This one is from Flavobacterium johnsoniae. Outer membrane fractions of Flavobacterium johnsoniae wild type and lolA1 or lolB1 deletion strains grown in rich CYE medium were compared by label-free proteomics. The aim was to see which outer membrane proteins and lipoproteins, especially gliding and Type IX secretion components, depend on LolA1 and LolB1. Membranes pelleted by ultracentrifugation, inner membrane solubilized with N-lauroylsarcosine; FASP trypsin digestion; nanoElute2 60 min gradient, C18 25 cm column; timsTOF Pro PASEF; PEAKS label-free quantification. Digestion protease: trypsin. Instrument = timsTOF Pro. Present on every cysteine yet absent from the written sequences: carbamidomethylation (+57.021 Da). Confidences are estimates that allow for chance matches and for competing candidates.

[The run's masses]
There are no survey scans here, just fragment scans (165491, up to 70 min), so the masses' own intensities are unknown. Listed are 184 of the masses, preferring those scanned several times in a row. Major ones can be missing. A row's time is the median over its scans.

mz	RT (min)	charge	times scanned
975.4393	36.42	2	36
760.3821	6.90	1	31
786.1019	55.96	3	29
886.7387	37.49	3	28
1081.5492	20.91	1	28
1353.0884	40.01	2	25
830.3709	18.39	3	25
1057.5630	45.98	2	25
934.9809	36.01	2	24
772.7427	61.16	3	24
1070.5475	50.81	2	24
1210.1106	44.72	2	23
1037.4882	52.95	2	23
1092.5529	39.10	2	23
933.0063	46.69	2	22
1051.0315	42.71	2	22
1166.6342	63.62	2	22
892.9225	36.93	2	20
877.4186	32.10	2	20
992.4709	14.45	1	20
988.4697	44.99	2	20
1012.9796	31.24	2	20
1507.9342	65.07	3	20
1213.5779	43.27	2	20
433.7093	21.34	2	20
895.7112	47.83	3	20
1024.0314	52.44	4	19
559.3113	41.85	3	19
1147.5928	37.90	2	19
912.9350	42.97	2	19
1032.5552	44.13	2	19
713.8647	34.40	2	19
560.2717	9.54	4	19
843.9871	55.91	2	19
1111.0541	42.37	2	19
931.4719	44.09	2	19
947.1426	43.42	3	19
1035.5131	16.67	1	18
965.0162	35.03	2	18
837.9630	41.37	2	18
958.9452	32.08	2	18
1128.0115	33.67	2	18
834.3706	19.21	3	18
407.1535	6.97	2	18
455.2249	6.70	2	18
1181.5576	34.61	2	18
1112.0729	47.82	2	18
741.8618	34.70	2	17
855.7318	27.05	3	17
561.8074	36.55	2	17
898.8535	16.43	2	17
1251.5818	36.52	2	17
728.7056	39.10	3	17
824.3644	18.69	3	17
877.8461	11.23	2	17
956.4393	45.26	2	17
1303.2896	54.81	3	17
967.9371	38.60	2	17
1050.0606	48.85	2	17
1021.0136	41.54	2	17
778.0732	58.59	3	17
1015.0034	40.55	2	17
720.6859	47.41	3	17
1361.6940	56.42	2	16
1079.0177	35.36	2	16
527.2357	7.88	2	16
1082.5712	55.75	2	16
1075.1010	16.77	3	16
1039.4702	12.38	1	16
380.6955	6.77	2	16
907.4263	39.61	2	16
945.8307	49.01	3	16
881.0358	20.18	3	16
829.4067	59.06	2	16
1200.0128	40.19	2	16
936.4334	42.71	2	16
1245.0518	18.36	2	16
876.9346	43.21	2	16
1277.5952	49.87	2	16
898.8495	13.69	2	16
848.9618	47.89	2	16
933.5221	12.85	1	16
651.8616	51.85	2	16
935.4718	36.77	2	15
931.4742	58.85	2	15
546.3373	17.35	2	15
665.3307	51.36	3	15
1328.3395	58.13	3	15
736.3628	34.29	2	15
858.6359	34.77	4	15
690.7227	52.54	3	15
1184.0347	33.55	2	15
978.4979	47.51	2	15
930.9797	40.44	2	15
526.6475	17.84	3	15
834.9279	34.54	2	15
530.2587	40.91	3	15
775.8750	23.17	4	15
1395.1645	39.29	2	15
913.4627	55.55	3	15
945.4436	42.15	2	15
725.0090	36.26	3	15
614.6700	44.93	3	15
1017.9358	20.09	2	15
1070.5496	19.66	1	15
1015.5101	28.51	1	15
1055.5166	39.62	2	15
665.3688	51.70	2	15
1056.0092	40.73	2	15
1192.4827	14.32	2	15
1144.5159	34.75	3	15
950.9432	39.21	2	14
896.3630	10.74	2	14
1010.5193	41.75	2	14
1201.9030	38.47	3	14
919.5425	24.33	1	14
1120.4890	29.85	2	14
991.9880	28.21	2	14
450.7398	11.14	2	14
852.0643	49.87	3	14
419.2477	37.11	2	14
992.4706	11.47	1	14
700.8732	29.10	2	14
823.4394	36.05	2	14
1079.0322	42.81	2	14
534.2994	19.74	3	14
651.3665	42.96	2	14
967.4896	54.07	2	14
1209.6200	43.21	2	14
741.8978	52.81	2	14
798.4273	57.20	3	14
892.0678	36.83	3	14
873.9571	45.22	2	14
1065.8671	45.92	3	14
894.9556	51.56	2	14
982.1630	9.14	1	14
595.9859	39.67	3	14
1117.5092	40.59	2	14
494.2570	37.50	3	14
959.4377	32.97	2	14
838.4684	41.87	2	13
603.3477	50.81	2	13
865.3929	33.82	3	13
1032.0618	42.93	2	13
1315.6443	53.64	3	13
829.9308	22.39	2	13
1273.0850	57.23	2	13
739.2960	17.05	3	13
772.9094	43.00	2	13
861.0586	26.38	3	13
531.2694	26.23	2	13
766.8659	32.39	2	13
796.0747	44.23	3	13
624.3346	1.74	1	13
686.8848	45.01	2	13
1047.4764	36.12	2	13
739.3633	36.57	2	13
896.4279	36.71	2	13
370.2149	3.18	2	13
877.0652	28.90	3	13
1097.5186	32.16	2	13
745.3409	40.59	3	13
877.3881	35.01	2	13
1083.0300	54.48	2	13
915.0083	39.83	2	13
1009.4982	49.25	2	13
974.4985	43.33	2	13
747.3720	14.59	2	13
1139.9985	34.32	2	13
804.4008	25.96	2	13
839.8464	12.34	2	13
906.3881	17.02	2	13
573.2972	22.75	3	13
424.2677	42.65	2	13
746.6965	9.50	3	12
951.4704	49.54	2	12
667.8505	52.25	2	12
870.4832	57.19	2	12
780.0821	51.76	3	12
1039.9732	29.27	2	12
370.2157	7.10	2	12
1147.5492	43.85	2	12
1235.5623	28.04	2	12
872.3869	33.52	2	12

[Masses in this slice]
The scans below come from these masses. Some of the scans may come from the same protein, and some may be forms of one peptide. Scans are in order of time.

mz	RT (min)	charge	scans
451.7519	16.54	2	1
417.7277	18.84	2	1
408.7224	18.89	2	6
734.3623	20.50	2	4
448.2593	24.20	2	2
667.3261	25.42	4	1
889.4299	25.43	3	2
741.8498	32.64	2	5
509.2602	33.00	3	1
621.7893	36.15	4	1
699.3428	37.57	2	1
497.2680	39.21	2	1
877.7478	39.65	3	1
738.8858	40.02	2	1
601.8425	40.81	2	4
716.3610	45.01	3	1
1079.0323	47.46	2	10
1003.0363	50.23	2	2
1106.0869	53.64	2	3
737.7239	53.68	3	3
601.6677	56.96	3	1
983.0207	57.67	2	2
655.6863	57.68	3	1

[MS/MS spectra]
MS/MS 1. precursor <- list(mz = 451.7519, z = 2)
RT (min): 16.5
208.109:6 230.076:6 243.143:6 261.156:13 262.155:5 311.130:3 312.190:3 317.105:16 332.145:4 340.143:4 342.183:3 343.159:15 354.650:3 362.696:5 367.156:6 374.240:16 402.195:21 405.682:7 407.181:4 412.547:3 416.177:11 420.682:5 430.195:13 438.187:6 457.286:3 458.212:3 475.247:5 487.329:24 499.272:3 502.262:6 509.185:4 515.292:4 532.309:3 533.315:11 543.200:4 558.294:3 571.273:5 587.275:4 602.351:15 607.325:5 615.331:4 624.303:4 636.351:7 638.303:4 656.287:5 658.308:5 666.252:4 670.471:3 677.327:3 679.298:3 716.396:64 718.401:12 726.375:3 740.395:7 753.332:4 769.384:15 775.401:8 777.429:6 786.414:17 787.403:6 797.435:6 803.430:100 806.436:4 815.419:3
Peak labels: {"y2 +NK": 261.156, "y3 +I": 374.240, "y4 +I": 487.329, "y5 +D": 602.351, "y6 +N": 716.396, "y7 +S": 803.430, "b4": 416.177, "y2-H2O": 243.143, "int(ND)": 230.076, "int(NDI)": 343.159, "int(SNDI)": 430.195}
Proposed peptide: VSNDIINK (0.99)

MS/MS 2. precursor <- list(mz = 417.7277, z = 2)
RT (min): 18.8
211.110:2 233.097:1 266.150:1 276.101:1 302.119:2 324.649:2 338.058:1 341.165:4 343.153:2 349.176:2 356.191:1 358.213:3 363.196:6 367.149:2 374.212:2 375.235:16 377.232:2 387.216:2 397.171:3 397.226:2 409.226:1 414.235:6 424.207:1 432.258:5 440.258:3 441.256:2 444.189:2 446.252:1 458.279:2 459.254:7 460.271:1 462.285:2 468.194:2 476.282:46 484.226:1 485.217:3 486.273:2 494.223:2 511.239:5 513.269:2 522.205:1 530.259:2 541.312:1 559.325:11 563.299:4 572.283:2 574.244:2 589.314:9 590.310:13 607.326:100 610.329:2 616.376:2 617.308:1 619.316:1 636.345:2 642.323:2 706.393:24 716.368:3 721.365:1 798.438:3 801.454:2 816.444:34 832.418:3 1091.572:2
Peak labels: {"y3 +SLR": 375.235, "y4 +T": 476.282, "y5 +M": 607.326, "y6 +V": 706.393, "y3-NH3": 358.213, "y4-H2O": 458.279, "y4-NH3": 459.254, "y5-H2O": 589.314, "b2-NH3": 211.110, "b3-H2O": 341.165, "b6-H2O": 642.323, "int(MT)": 233.097}
Proposed peptide: QVMTSLR (0.98)

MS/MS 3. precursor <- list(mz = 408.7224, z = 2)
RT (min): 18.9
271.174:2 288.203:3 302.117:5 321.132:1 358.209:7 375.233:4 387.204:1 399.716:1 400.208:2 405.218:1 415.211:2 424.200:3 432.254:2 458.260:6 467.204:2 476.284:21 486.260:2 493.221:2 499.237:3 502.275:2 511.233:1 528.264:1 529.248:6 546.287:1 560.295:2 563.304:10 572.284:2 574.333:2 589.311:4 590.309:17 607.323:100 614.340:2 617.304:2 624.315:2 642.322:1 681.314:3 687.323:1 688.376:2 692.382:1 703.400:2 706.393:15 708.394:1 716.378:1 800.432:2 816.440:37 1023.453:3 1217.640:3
Peak labels: none
Proposed peptide: unknown

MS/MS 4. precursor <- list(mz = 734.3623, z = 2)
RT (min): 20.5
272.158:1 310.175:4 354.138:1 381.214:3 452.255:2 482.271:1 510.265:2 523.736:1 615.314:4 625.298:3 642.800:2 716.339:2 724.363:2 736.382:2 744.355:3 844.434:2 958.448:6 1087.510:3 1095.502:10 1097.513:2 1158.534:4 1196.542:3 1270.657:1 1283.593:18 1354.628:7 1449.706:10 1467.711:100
Peak labels: {"y2 +YK": 310.175, "y3 +A": 381.214, "y4 +A": 452.255, "y5 +Y": 615.314, "y6 +E": 744.355, "y8 +DV": 958.448, "y9 +H": 1095.502, "y10 +T": 1196.542, "y11 +S": 1283.593, "y12 +A": 1354.628, "b3 +LAS": 272.158, "b5 +TH": 510.265, "b6 +D": 625.298, "b7 +V": 724.363, "b10 +EYA": 1087.510, "b11 +A": 1158.534, "a5": 482.271, "p": 1467.711, "int(THD)": 354.138}
Proposed peptide: LASTHDVEYAAYK (0.99)

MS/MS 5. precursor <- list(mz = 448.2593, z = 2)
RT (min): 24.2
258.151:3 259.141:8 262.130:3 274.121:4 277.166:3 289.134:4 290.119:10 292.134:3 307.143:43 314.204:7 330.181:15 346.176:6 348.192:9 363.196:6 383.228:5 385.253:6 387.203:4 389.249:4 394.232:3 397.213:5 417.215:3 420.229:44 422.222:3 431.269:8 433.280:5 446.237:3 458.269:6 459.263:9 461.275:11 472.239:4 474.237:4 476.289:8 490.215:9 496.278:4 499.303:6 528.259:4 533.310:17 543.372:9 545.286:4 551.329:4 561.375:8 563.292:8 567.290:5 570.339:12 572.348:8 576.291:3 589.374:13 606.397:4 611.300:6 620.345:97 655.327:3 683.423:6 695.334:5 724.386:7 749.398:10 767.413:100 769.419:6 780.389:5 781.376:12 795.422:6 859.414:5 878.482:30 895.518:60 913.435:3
Peak labels: {"y2 +CK": 307.143, "y3 +L": 420.229, "y4 +I": 533.310, "y5 +S": 620.345, "y6 +F": 767.413, "b3 +KFS": 363.196, "b4 +I": 476.289, "b5 +L": 589.374, "b6 +C": 749.398, "y2-H2O": 289.134, "y2-NH3": 290.119, "b2-NH3": 259.141, "b3-NH3": 346.176, "b4-H2O": 458.269, "b4-NH3": 459.263, "b5-NH3": 572.348, "a5": 561.375, "int(LC)": 274.121, "int(FSI-H2O)": 330.181, "int(FSI)": 348.192, "int(FSIL)": 461.275, "int(SILC)": 474.237}
Proposed peptide: KFSILCK (0.99)
Probable co-eluting peptide: VAIDVYSK (2+, m/z 447.75): y4 496.278, y5 611.300, y6 724.386, y7 795.422

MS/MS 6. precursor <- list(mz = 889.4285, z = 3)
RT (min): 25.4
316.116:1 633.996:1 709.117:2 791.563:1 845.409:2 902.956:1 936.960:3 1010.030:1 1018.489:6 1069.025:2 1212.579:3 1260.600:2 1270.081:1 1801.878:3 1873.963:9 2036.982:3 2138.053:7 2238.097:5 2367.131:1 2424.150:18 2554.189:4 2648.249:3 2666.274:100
Peak labels: {"y11": 1260.600, "y15": 1801.878, "y16²⁺ +A": 936.960, "y17²⁺ +Y": 1018.489, "y18²⁺ +T": 1069.025, "y19 +T": 2238.097, "y20 +E": 2367.131, "y21 +G": 2424.150, "y21²⁺": 1212.579, "p": 2666.274, "int(EGE)": 316.116}
Proposed peptide: IEGETTYAIQYHPEVYHSTDGKK (0.90)

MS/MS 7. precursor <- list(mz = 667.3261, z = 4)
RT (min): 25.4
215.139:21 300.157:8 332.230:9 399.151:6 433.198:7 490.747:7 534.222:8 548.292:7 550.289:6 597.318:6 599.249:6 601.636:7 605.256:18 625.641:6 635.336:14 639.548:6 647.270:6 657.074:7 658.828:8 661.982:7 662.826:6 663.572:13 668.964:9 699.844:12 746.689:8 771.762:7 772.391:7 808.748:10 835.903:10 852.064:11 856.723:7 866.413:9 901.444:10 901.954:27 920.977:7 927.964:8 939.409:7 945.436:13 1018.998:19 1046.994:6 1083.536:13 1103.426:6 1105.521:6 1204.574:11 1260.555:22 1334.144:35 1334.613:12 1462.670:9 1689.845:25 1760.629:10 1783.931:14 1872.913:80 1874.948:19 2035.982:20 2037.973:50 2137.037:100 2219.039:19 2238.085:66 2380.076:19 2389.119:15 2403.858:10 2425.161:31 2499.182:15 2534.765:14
Peak labels: {"y3 +GKK": 332.230, "y6 +STD": 635.336, "y7 +H": 772.391, "y15²⁺": 901.444, "y16 +A": 1872.913, "y17 +Y": 2035.982, "y18 +T": 2137.037, "y19 +T": 2238.085, "y19³⁺": 746.689, "b3 +IEG": 300.157, "b15²⁺": 866.413, "y14-H2O²⁺": 835.903, "y16-H2O²⁺": 927.964, "a2": 215.139, "p-H2O⁴⁺": 662.826}
Proposed peptide: IEGETTYAIQYHPEVYHSTDGKK (0.90)

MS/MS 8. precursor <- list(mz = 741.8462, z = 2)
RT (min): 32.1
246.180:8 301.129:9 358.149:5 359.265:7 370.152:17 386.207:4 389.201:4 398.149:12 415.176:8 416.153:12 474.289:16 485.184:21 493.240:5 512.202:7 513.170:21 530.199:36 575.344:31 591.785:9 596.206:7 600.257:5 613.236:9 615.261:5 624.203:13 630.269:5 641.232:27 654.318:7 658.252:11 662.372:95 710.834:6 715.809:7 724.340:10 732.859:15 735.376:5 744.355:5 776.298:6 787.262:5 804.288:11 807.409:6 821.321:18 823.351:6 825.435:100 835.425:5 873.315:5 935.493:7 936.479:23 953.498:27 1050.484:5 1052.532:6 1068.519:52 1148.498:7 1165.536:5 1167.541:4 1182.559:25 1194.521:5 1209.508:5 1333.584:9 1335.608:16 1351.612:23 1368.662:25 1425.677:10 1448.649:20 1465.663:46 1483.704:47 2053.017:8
Peak labels: {"y2 +VK": 246.180, "y3 +L": 359.265, "y4 +D": 474.289, "y5 +T": 575.344, "y6 +S": 662.372, "y7 +Y": 825.435, "y8 +Q": 953.498, "y9 +D": 1068.519, "y10 +N": 1182.559, "y10²⁺": 591.785, "y11 +W": 1368.662, "y12 +G": 1425.677, "b3 +GGW": 301.129, "b4 +N": 415.176, "b5 +D": 530.199, "b6 +Q": 658.252, "b7 +Y": 821.321, "y7-H2O": 807.409, "y8-H2O": 935.493, "y8-NH3": 936.479, "y10-NH3": 1165.536, "y11-NH3": 1351.612, "b4-NH3": 398.149, "b5-NH3": 513.170, "b6-NH3": 641.232, "b7-NH3": 804.288, "int(GWN)": 358.149, "int(WND)": 416.153}
Proposed peptide: GGWNDQYSTDLVK (0.99)

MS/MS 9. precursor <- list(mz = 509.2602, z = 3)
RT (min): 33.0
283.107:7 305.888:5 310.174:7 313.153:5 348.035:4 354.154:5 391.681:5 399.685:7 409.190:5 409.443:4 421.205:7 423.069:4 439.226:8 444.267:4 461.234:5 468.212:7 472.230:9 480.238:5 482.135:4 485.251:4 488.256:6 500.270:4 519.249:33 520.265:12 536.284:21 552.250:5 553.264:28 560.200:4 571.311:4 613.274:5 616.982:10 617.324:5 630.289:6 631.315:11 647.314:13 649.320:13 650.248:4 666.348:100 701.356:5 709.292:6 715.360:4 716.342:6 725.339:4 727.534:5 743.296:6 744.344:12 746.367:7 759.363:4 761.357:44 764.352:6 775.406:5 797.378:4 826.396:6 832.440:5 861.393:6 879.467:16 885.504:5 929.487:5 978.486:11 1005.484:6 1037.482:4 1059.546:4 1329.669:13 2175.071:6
Peak labels: {"y2 +YK": 310.174, "y4 +DQ": 553.264, "y5 +L": 666.348, "y7 +NV": 879.467, "b4": 519.249, "b5 +Q": 647.314, "b6 +N": 761.357, "y3-NH3": 421.205, "y5-NH3": 649.320, "b5-NH3": 630.289, "b6-NH3": 744.344}
Proposed peptide: KNEFQNVLDQYK (0.99)

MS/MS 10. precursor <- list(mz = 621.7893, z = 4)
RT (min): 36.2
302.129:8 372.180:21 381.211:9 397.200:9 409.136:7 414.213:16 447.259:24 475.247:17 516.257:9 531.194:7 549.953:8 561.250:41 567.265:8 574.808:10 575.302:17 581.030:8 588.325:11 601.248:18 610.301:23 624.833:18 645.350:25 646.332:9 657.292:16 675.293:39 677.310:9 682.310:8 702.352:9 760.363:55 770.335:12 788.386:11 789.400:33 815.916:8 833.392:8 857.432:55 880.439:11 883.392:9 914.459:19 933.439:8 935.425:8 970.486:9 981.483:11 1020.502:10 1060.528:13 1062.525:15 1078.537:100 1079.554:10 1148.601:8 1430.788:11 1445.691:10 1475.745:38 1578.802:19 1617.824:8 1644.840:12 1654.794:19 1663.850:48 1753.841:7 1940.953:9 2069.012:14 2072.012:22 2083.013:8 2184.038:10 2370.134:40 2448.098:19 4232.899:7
Relative to scan 8, the neutral mass is about 1001.45 Da heavier. Moved by the same mass: scan 8's y4 to 1475.745 (y12 here), y6 to 1663.850 (y14 here), y10 to 2184.038 (y18 here), y11 to 2370.134 (y19 here).
Peak labels: {"y3 +YHR": 475.247, "y4 +I": 588.325, "y5 +G": 645.350, "y6 +D": 760.363, "y7 +P": 857.432, "y8 +Y": 1020.502, "y9 +K": 1148.601, "y9²⁺": 574.808, "y12 +DLV": 1475.745, "y14 +ST": 1663.850, "y18": 2184.038, "y19 +W": 2370.134, "y6-NH3²⁺": 372.180, "int(IYH)": 414.213}
Proposed peptide: GGWNDQYSTDLVKYPDGIYHR (0.90)

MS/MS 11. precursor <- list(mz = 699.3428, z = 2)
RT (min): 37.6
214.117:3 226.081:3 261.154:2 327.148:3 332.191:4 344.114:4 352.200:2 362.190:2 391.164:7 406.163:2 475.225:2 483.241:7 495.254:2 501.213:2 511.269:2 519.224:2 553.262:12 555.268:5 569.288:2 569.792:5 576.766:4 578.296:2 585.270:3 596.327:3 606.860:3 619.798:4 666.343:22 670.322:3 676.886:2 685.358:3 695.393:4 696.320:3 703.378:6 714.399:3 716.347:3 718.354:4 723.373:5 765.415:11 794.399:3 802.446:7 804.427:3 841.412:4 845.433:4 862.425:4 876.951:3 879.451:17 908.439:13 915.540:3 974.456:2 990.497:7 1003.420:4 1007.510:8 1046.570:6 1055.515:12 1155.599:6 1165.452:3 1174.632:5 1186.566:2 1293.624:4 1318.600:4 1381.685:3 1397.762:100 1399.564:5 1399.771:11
Relative to scan 9, this peptide measures about 128.09 Da lighter. Recurring here: that scan's y4, y5 and y7. Moved by the same mass: that scan's b4 to 391.164 (b3 here), b5 to 519.224 (b4 here).
Peak labels: {"y4": 553.262, "y5 +L": 666.343, "y6 +V": 765.415, "y7 +N": 879.451, "y8 +Q": 1007.510, "b3 +NEF": 391.164, "b4 +Q": 519.224, "y7-NH3": 862.425, "y8-NH3": 990.497, "y8-H2O²⁺": 495.254, "y9-NH3²⁺": 569.288, "b2-H2O": 226.081, "b4-H2O": 501.213}
Proposed peptide: NEFQNVLDQYK (0.99)

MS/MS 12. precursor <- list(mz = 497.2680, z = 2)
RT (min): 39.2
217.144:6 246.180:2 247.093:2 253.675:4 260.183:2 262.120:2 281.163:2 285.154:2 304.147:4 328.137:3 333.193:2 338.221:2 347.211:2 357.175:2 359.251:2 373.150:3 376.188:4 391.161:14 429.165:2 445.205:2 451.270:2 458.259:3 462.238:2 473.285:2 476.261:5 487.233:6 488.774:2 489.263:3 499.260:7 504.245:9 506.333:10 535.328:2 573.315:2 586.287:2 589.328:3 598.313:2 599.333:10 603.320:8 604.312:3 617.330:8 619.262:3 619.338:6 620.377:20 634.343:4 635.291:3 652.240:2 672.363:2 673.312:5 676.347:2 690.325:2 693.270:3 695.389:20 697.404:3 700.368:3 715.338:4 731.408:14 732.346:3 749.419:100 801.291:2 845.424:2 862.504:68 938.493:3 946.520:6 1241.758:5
Peak labels: {"y2 +VK": 246.180, "y4 +FL": 506.333, "y4²⁺": 253.675, "y5 +N": 620.377, "y6 +E": 749.419, "y7 +L": 862.504, "b5": 635.291, "y6-H2O": 731.408, "int(NF)": 262.120, "int(LEN)": 357.175, "int(ENF-H2O)": 373.150, "int(ENF)": 391.161, "int(LENF)": 504.245}
Proposed peptide: MLENFLVK (0.90)

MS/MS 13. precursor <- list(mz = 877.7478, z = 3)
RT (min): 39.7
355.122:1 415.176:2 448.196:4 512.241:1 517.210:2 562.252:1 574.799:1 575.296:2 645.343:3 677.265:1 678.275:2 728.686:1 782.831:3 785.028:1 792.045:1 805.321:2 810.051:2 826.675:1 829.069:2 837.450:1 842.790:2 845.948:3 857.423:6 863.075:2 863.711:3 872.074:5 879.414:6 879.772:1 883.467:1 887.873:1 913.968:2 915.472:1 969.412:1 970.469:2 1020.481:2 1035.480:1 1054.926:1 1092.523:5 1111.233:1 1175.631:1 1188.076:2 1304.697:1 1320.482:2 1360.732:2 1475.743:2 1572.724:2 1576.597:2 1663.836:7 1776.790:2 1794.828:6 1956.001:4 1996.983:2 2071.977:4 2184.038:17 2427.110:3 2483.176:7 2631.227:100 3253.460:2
Relative to scan 10, this peptide measures about 147.09 Da heavier. Shared peaks include scan 10's y5, y7, y8, y9²⁺, y12, y14 and y18.
Peak labels: {"y5": 645.343, "y7 +PD": 857.423, "y8 +Y": 1020.481, "y9²⁺ +K": 574.799, "y11 +LV": 1360.732, "y12 +D": 1475.743, "y14 +ST": 1663.836, "y15²⁺ +Y": 913.968, "y17²⁺ +DQ": 1035.480, "y18 +N": 2184.038, "y18²⁺": 1092.523, "y20 +GW": 2427.110, "b4": 448.196, "b5 +N": 562.252, "b6 +D": 677.265, "b7 +Q": 805.321, "p-NH3³⁺": 872.074, "p": 2631.227}
Proposed peptide: FGGWNDQYSTDLVKYPDGIYHR (0.99)

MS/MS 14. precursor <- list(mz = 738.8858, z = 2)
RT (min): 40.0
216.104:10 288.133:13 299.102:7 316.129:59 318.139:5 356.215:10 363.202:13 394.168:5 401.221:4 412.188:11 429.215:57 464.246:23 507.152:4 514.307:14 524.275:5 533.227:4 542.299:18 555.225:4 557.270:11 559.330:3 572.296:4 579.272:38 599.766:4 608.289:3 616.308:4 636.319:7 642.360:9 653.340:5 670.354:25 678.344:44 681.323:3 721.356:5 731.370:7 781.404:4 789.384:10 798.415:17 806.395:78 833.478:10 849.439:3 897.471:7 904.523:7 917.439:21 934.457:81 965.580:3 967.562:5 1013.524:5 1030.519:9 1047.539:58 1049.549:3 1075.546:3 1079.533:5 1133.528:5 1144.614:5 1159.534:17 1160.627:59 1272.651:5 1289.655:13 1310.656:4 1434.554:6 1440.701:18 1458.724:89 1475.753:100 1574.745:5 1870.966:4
Peak labels: {"y3 +STR": 363.202, "y4 +T": 464.246, "y5 +D": 579.272, "y6 +V": 678.344, "y7 +Q": 806.395, "y8 +Q": 934.457, "y9 +L": 1047.539, "y9²⁺": 524.275, "y10 +L": 1160.627, "y11 +E": 1289.655, "b2 +WE": 316.129, "b3 +L": 429.215, "b4 +L": 542.299, "b5 +Q": 670.354, "b6 +Q": 798.415, "b7 +V": 897.471, "y7-NH3": 789.384, "y8-NH3": 917.439, "y9-NH3": 1030.519, "y10-NH3²⁺": 572.296, "y11-NH3": 1272.651, "b5-NH3": 653.340, "a2": 288.133, "a3": 401.221, "a5": 642.360, "p": 1475.753, "int(ELL)": 356.215}
Proposed peptide: WELLQQVDTSTR with an M+1 precursor (0.90)

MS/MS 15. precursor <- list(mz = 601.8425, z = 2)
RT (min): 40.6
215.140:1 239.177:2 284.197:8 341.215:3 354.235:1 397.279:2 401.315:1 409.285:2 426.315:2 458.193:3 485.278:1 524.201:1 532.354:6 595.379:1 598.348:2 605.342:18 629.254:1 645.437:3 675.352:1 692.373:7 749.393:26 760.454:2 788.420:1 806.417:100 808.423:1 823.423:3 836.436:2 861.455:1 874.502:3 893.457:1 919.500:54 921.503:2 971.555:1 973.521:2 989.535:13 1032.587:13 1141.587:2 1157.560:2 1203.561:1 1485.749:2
Peak labels: {"y5": 605.342, "y6 +S": 692.373, "y7 +G": 749.393, "y8 +G": 806.417, "y9 +L": 919.500, "y10 +I": 1032.587, "b3 +AVI": 284.197, "b4 +L": 397.279, "b7 +GGS": 598.348, "y6-NH3": 675.352}
Proposed peptide: AVILGGSPFSVR (0.90)

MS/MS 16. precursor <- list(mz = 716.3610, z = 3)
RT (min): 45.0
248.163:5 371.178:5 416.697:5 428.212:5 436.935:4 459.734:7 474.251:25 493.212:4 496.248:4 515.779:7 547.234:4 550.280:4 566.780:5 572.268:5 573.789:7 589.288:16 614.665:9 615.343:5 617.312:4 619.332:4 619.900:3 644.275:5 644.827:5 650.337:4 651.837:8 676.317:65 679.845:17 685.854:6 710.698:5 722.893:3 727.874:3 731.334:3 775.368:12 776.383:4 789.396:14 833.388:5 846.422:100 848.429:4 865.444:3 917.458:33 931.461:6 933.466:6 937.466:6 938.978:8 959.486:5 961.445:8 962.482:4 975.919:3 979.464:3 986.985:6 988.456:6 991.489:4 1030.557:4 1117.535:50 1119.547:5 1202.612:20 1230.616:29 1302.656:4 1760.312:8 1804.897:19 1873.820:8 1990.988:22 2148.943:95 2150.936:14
Peak labels: {"y2 +TK": 248.163, "y4 +PE": 474.251, "y5 +D": 589.288, "y6 +S": 676.317, "y7 +I": 789.396, "y8 +G": 846.422, "y9 +A": 917.458, "y10 +L": 1030.557, "y10²⁺": 515.779, "y17": 1804.897, "y19 +DA": 1990.988, "b9": 931.461, "b11 +GE": 1117.535, "b12 +L": 1230.616, "b14²⁺ +AG": 679.845, "y16-H2O²⁺": 865.444, "y19-H2O²⁺": 986.985, "b15-NH3²⁺": 727.874}
Proposed peptide: GVDAGDRFLGELAGISDPETK (0.99)

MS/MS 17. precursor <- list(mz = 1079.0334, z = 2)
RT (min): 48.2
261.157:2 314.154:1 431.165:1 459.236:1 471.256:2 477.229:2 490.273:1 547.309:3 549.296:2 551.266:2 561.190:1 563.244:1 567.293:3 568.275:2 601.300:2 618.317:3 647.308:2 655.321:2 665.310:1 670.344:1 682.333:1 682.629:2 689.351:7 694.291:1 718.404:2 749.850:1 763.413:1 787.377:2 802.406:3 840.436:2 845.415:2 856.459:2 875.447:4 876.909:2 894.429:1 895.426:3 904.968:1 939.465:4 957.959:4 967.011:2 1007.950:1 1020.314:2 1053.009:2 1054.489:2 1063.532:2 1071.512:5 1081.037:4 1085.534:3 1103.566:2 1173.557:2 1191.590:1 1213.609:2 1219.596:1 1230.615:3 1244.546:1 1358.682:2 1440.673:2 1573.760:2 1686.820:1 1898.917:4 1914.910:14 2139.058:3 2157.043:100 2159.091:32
Peak labels: {"y5": 682.333, "y8 +VSA": 939.465, "y9 +D": 1054.489, "y17": 1914.910, "y17²⁺": 957.959, "b10": 1103.566, "y5-NH3": 665.310, "b10-H2O": 1085.534, "p": 2157.043}
Proposed peptide: EIPIDGYTTIDVSAGYTWR (0.60)

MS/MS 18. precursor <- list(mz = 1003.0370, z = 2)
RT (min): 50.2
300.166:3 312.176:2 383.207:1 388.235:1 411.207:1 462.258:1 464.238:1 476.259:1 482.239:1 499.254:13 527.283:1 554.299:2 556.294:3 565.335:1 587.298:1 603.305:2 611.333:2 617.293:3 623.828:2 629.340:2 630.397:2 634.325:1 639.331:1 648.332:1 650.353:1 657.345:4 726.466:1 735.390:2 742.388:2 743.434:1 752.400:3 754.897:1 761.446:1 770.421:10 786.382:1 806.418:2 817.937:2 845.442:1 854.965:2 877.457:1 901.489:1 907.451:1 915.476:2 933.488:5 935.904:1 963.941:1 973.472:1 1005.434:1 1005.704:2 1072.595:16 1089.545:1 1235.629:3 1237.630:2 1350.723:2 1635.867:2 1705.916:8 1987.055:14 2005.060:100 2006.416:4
Peak labels: {"y7": 761.446, "y10 +PDV": 1072.595, "y11 +Y": 1235.629, "y15²⁺": 817.937, "y16 +A": 1705.916, "b2 +WL": 300.166, "b5 +AQG": 556.294, "b6 +T": 657.345, "b7 +I": 770.421, "b8 +Y": 933.488, "y7-H2O": 743.434, "y17-NH3²⁺": 901.489, "b4-NH3": 482.239, "b6-H2O": 639.331, "b7-H2O": 752.400, "b8-H2O": 915.476, "a6": 629.340}
Proposed peptide: WLAQGTIYPDVIESVSVK (0.90)

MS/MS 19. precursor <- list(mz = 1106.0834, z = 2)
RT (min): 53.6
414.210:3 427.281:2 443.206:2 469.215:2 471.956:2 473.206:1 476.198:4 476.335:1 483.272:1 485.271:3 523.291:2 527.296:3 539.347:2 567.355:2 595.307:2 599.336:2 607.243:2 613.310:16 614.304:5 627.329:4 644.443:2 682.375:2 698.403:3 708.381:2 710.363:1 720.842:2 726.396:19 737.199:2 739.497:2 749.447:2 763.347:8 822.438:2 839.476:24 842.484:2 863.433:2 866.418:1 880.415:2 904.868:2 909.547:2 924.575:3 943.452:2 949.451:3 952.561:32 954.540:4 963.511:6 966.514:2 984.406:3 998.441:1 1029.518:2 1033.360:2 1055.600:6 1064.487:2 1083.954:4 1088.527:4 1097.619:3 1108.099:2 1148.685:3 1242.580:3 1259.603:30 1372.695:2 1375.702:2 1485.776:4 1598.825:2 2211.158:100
Peak labels: {"y5": 607.243, "y7 +GV": 763.347, "y9 +SV": 949.451, "y12 +PVN": 1259.603, "y13 +L": 1372.695, "y14 +L": 1485.776, "y19²⁺": 963.511, "b3 +VWQ": 414.210, "b6 +AGA": 613.310, "b7 +I": 726.396, "b8 +L": 839.476, "b9 +L": 952.561, "b11 +PV": 1148.685, "y12-NH3": 1242.580, "b6-H2O": 595.307, "b7-H2O": 708.381, "b8-NH3": 822.438, "a7": 698.403, "p": 2211.158, "int(WQAG)": 443.206}
Proposed peptide: VWQAGAILLPVNSVGVMGDER (0.99)

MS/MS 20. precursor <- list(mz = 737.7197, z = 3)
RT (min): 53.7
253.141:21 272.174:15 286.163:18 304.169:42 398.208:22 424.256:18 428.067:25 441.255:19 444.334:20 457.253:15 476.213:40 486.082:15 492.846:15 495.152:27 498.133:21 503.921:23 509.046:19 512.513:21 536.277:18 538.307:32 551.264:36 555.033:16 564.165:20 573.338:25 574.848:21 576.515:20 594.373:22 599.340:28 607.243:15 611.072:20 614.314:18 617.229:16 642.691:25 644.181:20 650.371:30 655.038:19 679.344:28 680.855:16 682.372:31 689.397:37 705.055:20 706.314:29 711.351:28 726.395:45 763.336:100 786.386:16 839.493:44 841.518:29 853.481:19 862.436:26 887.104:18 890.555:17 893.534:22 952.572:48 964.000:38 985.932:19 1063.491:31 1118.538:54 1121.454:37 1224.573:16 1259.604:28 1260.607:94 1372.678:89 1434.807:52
Same neutral mass as scan 19, in a different charge state and at about the same time. Shared peaks include scan 19's b7, b8, b9, y5, y7, y12 and y13.
Peak labels: {"y4": 476.213, "y5 +M": 607.243, "y6 +V": 706.314, "y7 +G": 763.336, "y10 +NSV": 1063.491, "y12 +PV": 1259.604, "y13 +L": 1372.678, "b7": 726.395, "b8 +L": 839.493, "b9 +L": 952.572, "int(LPVN)": 424.256}
Proposed peptide: VWQAGAILLPVNSVGVMGDER (0.90)

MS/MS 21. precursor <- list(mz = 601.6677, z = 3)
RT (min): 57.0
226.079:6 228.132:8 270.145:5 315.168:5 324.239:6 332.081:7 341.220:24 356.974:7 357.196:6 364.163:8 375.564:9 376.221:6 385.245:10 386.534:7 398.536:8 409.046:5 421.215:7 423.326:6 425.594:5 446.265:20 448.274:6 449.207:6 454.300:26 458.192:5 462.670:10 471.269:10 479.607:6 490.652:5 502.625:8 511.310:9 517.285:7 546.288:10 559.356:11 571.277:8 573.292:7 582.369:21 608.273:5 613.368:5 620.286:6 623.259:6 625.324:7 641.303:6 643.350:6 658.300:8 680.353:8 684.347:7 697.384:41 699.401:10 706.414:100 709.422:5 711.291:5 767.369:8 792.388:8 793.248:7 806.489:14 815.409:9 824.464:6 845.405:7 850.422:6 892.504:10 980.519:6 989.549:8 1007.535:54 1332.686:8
Peak labels: {"y4": 446.265, "y5 +I": 559.356, "y6 +F": 706.414, "y8 +SV": 892.504, "y9 +D": 1007.535, "b2 +VQ": 228.132, "b3 +I": 341.220, "b4 +L": 454.300, "b5 +Q": 582.369, "b6 +D": 697.384, "y9-H2O": 989.549, "y12-NH3": 1332.686, "b6-NH3": 680.353, "b9-H2O": 980.519}
Proposed peptide: VQILQDVDSVFIEGLK (0.99)

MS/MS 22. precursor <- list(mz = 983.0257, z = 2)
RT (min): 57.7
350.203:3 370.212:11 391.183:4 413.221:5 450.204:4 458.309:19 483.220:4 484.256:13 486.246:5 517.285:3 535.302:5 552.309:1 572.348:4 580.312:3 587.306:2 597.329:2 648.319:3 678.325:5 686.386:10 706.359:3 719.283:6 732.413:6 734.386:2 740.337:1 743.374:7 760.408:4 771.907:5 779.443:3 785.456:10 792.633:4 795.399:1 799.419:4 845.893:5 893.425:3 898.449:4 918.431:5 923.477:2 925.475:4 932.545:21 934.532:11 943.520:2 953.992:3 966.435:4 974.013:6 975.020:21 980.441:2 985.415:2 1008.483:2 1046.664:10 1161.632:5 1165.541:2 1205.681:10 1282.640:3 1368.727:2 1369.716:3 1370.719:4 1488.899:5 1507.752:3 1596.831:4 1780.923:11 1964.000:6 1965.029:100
Peak labels: {"y4": 458.309, "y5 +N": 572.348, "y6 +N": 686.386, "y7 +V": 785.456, "y8 +F": 932.545, "y11 +YCI": 1368.727, "y15": 1780.923, "b4": 370.212, "b5 +N": 484.256, "b6 +L": 597.329, "b7 +Y": 760.408, "b13": 1507.752, "b6-NH3": 580.312, "b7-NH3": 743.374, "a7": 732.413, "p-H2O²⁺": 974.013}
Proposed peptide: AIGQNLYCIFVNNGLLR (0.99)

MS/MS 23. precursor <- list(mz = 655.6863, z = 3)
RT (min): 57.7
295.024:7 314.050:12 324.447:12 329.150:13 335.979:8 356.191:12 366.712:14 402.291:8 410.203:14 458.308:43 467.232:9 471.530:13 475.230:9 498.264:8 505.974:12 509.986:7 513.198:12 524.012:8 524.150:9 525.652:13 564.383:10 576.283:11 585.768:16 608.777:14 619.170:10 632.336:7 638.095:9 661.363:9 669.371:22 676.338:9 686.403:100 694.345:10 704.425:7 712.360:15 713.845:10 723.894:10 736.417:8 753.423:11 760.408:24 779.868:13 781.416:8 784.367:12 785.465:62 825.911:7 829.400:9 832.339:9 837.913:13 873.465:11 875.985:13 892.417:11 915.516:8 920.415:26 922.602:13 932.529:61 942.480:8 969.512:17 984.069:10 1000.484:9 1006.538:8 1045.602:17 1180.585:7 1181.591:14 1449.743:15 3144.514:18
Same neutral mass as scan 22, at another charge and at about the same time. The peaks in common include that scan's b7, y4, y7 and y8.
Peak labels: {"y4": 458.308, "y6 +NN": 686.403, "y7 +V": 785.465, "y8 +F": 932.529, "y9 +I": 1045.602, "b7": 760.408, "b8 +C": 920.415, "b10 +IF": 1180.585, "y6-NH3": 669.371, "y8-NH3": 915.516, "y11-NH3²⁺": 676.338, "b5-NH3": 467.232, "int(QNL)": 356.191, "int(FVNN)": 475.230}
Proposed peptide: AIGQNLYCIFVNNGLLR (0.90)

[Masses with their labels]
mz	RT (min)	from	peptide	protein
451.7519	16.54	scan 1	VSNDIINK	guaA
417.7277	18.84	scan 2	QVMTSLR	TonB-dependent siderophore receptor (A5FHK7)
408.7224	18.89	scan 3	unassigned	-
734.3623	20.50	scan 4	LASTHDVEYAAYK	guaA
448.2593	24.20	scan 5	KFSILCK	TonB-dependent siderophore receptor (A5FHK7)
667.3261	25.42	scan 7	IEGETTYAIQYHPEVYHSTDGKK	guaA
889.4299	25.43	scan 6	IEGETTYAIQYHPEVYHSTDGKK	guaA
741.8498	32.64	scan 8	GGWNDQYSTDLVK	TonB-dependent siderophore receptor (A5FHK7)
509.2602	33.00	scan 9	KNEFQNVLDQYK	guaA
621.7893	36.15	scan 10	GGWNDQYSTDLVKYPDGIYHR	TonB-dependent siderophore receptor (A5FHK7)
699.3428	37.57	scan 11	NEFQNVLDQYK	guaA
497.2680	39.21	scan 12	MLENFLVK	guaA
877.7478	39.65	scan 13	FGGWNDQYSTDLVKYPDGIYHR	TonB-dependent siderophore receptor (A5FHK7)
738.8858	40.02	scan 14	WELLQQVDTSTR with an M+1 precursor	KRT1 of Homo sapiens (or a close relative), a contaminant
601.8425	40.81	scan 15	AVILGGSPFSVR	guaA
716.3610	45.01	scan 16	GVDAGDRFLGELAGISDPETK	guaA
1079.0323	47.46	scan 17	EIPIDGYTTIDVSAGYTWR (uncertain)	TonB-dependent siderophore receptor (A5FHK7), if the peptide is right
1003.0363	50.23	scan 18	WLAQGTIYPDVIESVSVK	guaA
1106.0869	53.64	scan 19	VWQAGAILLPVNSVGVMGDER	guaA
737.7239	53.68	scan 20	VWQAGAILLPVNSVGVMGDER	guaA
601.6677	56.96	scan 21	VQILQDVDSVFIEGLK	guaA
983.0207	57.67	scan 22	AIGQNLYCIFVNNGLLR	guaA
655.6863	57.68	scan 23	AIGQNLYCIFVNNGLLR	guaA

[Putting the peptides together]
- Scans 1, 4, 6, 7, 9, 11, 12, 15, 16, 18, 19, 20, 21, 22 and 23: 12 peptides of GMP synthase [glutamine-hydrolyzing] (guaA, A5FHB4). These scans cover residues 46-57, 143-186, 236-264, 272-292, 316-333, 405-420, 428-448 and 480-487 of its 509 residues.
- Scans 2, 5, 8, 10 and 13: 5 peptides of TonB-dependent siderophore receptor (Fjoh_2280, A5FHK7). These scans cover residues 661-682, 702-708 and 733-739 of its 742 residues. Scan 17 may belong here too.